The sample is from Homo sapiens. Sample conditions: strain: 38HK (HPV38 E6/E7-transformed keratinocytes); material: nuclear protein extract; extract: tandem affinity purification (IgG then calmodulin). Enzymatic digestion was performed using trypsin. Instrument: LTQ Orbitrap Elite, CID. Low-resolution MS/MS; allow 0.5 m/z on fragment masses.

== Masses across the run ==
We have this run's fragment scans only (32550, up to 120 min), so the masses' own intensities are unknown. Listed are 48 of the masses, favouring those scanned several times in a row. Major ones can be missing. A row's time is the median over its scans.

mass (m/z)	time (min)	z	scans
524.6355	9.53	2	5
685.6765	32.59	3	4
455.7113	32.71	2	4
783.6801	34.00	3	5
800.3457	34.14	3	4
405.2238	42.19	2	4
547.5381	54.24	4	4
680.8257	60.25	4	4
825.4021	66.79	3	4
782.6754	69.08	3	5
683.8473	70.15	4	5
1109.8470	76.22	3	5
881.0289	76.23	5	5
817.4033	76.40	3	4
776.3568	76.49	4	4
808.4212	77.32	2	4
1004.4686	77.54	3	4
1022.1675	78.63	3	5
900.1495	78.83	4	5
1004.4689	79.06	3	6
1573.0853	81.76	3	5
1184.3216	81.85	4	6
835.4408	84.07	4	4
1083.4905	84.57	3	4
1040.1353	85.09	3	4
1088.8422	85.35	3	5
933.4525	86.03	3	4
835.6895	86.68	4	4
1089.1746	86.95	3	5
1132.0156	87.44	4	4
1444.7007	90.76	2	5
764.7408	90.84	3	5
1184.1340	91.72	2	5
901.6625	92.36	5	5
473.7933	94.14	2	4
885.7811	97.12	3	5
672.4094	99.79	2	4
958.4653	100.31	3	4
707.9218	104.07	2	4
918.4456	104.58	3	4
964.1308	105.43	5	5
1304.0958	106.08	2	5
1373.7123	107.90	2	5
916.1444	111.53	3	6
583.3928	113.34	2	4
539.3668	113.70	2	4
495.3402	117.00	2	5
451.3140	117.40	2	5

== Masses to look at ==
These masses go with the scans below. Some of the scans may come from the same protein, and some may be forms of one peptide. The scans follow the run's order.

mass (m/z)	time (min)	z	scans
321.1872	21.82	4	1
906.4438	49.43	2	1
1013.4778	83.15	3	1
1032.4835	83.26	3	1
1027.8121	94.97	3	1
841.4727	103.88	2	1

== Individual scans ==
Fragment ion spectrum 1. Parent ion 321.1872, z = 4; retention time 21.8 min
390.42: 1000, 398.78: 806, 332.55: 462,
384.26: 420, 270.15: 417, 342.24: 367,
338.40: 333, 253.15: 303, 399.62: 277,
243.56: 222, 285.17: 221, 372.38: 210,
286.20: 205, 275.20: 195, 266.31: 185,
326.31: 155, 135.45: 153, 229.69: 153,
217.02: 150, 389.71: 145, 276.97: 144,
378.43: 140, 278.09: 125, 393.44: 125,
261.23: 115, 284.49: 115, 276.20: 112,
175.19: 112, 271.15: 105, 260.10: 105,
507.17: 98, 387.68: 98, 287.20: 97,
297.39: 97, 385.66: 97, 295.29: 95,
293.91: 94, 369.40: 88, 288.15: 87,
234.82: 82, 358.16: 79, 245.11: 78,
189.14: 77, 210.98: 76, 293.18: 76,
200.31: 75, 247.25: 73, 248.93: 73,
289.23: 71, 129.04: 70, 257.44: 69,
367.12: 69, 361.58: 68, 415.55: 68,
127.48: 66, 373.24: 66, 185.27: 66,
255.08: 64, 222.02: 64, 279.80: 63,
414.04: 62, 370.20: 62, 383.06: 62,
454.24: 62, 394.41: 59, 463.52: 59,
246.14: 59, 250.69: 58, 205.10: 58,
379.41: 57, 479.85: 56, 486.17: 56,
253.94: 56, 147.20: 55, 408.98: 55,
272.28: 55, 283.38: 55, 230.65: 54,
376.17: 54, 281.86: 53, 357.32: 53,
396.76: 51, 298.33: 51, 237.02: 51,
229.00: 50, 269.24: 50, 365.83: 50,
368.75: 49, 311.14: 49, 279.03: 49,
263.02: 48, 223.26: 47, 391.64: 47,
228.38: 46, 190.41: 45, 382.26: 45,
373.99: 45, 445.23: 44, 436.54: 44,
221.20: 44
Fragment matches:
mz,ion
147.20,y1 +K
275.20,y2 +K
342.24,y5^2 +DH(cam)V
398.78,y6^2 +I
338.40,y8^3 +SE
390.42,y9^3 +R
270.15,b2 +LR
Ranking: {"LRSEIDH(cam)VKK": "weak, 60%", "LRSEID(cam)HVKK": "very weak, 10%", "LRSEIDHVK(cam)K": "very weak, 5%", "anything else": "very weak, 25%"}
Positional isomers that this scan does not fully resolve.
Source protein: Keratin, type II cytoskeletal 6A (KRT6A, P02538) (or a close relative), if the peptide is right

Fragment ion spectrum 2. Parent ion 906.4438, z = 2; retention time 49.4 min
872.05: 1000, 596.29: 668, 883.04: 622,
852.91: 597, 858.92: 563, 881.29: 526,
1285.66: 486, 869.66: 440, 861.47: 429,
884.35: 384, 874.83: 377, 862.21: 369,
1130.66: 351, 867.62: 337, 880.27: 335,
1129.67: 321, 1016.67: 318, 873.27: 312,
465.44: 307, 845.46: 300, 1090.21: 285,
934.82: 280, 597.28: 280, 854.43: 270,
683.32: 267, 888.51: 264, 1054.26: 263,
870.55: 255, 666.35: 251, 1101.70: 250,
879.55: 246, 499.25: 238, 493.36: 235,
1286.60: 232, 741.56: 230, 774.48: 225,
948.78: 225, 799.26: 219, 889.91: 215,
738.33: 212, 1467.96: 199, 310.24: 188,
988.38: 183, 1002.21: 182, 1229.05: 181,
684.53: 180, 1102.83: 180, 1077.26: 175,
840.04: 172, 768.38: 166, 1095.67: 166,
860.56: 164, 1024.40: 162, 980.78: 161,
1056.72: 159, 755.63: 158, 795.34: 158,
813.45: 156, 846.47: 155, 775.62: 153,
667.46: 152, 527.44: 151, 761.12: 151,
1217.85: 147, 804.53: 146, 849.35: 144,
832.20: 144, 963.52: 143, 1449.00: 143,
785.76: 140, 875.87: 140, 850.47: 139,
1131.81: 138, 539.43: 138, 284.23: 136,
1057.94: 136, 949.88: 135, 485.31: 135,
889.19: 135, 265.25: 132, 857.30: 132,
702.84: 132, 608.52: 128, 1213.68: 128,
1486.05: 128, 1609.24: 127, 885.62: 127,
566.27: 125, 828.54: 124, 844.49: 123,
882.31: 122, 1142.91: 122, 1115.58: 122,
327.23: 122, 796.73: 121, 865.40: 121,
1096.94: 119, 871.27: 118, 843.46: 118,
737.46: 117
Fragment matches:
mz,ion
539.43,y5
596.29,y6 +G
683.32,y7 +S
867.62,y9 +AI
1285.66,y14
327.23,b2 +(cam)-RI
527.44,b4 +SI
1016.67,b10
1129.67,b11 +I
310.24,b2-NH3
768.38,b8-NH3
597.28,y6 isotope
1286.60,y14 isotope
Ranking: {"(cam)-RISIGGGSC(cam)AISGGYGSR": "weak, 50%", "anything else": "weak, 50%"}
Source protein: Keratin, type II cytoskeletal 6A (KRT6A, P02538) (or a close relative), if the peptide is right

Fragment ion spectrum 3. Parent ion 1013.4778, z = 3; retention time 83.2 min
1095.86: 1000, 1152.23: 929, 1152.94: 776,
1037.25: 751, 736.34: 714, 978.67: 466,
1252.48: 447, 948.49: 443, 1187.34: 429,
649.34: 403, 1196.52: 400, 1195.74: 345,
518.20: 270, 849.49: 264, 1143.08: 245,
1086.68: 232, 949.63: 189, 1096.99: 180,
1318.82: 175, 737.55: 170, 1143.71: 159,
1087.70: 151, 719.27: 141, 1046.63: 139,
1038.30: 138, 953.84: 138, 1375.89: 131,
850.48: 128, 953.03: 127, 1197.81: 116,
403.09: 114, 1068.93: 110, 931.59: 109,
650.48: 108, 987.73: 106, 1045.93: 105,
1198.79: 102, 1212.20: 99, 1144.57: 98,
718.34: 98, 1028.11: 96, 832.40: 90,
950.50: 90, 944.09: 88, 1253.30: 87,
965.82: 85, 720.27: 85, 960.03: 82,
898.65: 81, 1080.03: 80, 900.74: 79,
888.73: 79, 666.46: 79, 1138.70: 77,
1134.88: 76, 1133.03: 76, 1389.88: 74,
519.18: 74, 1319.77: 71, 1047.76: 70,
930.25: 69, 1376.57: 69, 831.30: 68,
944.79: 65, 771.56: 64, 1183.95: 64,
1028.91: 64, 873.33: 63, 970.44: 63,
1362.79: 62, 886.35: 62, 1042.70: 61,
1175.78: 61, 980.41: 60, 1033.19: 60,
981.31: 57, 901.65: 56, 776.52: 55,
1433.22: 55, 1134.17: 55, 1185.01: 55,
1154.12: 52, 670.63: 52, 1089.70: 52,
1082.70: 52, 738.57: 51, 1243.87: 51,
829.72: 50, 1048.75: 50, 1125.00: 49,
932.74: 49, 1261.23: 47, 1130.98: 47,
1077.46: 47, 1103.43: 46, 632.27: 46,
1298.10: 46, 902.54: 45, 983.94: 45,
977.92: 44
Fragment matches:
mz,ion
518.20,y4
649.34,y5 +M
736.34,y6 +S
849.49,y7 +L
948.49,y8 +V
953.03,b17^2
1045.93,b19^2 +SV
1095.86,b20^2 +V
1152.23,b21^2 +L
1195.74,b22^2 +S
1261.23,b23^2 +M
1318.82,b24^2 +D
1375.89,b25^2 +N
632.27,y5-NH3
718.34,y6-H2O
832.40,y7-NH3
944.09,b17-H2O^2
987.73,b18-H2O^2
1037.25,b19-H2O^2
1086.68,b20-H2O^2
1143.08,b21-H2O^2
719.27,y6-NH3 or y13^2
519.18,y4 isotope
650.48,y5 isotope
850.48,y7 isotope
949.63,y8 isotope
Ranking: {"ALYDAELSQMQTHISDTSVVLSMDNNR": "very strong, 98%"}
Source protein: Keratin, type II cytoskeletal 6A (KRT6A, P02538) (or a close relative)

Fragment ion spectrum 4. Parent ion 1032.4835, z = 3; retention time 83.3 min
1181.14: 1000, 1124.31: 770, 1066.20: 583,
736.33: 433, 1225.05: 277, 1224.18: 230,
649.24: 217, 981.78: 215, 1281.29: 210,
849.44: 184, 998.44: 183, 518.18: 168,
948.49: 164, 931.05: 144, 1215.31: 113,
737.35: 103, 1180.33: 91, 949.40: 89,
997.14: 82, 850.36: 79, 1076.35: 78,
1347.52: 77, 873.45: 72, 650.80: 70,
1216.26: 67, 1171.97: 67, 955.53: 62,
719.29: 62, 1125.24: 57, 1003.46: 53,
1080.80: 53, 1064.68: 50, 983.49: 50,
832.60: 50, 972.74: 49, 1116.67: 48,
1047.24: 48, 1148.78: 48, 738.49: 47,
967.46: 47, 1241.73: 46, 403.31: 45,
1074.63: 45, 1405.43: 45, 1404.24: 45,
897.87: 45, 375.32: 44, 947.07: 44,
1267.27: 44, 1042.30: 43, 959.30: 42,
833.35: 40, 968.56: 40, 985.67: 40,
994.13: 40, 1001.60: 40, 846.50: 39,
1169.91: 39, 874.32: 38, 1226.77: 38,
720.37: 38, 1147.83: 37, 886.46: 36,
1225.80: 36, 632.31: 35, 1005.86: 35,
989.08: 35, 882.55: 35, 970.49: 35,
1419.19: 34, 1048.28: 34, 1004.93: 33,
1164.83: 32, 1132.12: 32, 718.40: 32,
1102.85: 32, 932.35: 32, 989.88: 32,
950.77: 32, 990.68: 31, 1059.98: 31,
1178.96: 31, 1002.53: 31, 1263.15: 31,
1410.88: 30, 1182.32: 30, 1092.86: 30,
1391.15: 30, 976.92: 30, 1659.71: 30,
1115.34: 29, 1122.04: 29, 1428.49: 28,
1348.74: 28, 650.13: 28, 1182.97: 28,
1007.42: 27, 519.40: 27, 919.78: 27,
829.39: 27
Fragment matches:
mz,ion
403.31,y3 +NNR
518.18,y4 +D
649.24,y5 +M
736.33,y6 +S
849.44,y7 +L
948.49,y8 +V
1132.12,y20^2
873.45,b15^2
931.05,b16^2 +D
981.78,b17^2 +T
1074.63,b19^2 +SV
1124.31,b20^2 +V
1224.18,b22^2 +LS
1404.24,b25^2 +MDN
632.31,y5-NH3
1215.31,b22-H2O^2
650.13,y5 isotope
737.35,y6 isotope
850.36,y7 isotope
949.40,y8 isotope
Ranking: {"ALYDAE(cam)LSQMQTHISDTSVVLSMDNNR": "very weak, 30%", "(cam)-ALYDAELSQMQTHISDTSVVLSMDNNR": "very weak, 25%", "ALYD(cam)AELSQMQTHISDTSVVLSMDNNR": "very weak, 5%", "anything else": "weak, 40%"}
Positional isomers that this scan does not fully resolve.
Source protein: Keratin, type II cytoskeletal 6A (KRT6A, P02538) (or a close relative), if the peptide is right

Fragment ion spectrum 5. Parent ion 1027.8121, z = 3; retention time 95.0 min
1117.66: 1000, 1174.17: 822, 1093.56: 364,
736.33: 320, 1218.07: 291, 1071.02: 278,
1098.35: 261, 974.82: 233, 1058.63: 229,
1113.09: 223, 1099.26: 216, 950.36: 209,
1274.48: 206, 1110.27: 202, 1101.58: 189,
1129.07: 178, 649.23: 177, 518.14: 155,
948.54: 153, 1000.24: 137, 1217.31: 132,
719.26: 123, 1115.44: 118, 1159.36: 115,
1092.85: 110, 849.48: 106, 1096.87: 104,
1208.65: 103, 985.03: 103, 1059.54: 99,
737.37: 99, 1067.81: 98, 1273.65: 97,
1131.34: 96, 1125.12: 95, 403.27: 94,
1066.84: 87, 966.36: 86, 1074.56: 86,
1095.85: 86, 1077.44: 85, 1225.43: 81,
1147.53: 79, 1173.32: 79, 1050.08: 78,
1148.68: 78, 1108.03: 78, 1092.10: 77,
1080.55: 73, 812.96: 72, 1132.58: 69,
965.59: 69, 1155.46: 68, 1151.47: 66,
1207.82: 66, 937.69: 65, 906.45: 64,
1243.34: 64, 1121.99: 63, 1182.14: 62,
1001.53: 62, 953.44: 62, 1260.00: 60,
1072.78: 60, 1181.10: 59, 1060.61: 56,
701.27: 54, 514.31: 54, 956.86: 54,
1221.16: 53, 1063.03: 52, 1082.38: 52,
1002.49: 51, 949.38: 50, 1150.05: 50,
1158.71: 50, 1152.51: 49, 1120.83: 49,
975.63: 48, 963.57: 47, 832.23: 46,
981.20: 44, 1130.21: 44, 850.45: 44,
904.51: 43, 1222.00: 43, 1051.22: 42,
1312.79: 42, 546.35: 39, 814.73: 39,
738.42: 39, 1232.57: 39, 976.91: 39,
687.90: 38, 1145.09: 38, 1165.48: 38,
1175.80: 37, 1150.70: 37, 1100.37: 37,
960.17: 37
Fragment matches: no assignments
Ranking: no reliable match

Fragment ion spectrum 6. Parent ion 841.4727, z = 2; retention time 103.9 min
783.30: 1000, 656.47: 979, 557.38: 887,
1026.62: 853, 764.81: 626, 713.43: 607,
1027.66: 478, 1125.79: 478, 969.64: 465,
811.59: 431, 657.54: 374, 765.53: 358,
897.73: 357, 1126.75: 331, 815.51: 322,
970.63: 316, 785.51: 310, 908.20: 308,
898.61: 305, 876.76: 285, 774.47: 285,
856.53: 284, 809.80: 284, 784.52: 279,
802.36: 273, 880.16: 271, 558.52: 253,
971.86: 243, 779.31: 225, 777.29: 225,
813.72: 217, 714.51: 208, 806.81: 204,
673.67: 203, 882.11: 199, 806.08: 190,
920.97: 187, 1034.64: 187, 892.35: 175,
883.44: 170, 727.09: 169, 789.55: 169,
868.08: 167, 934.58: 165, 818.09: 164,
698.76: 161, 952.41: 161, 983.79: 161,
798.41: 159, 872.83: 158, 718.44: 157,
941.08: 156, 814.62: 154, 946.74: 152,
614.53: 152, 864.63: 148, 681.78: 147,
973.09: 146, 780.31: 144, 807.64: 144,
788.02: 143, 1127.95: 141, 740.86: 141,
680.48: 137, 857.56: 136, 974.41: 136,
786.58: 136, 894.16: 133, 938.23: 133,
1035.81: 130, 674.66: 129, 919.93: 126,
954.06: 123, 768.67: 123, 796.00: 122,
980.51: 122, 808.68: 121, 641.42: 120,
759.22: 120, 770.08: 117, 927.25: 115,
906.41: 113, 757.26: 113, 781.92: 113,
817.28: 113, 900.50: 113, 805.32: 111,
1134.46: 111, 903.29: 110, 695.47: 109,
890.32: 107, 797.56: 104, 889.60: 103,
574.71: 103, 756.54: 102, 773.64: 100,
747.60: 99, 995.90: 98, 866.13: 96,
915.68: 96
Fragment matches:
mz,ion
713.43,y6
784.52,y7 +A
897.73,y8 +I
1026.62,y9 +E
1125.79,y10 +V
557.38,b4
656.47,b5 +V
785.51,b6 +E
969.64,b8 +IA
558.52,b4 isotope
657.54,b5 isotope
714.51,y6 isotope
786.58,b6 isotope
970.63,b8 isotope
1027.66,y9 isotope
1126.75,y10 isotope
Ranking: {"KWLEVEIAPDIRGR": "strong, 90%"}
Source protein: Protein RRP5 homolog (PDCD11, Q14690)

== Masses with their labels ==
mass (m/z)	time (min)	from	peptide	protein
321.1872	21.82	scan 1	LRSEIDH(cam)VKK (uncertain)	KRT6A (or a close relative), if the peptide is right
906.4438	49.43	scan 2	(cam)-RISIGGGSC(cam)AISGGYGSR (uncertain)	KRT6A (or a close relative), if the peptide is right
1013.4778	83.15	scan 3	ALYDAELSQMQTHISDTSVVLSMDNNR	KRT6A (or a close relative)
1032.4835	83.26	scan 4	ALYDAE(cam)LSQMQTHISDTSVVLSMDNNR (only a guess)	KRT6A (or a close relative), if the peptide is right
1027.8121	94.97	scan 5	unknown	-
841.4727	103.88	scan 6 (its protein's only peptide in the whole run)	KWLEVEIAPDIRGR	PDCD11 (rests on one peptide)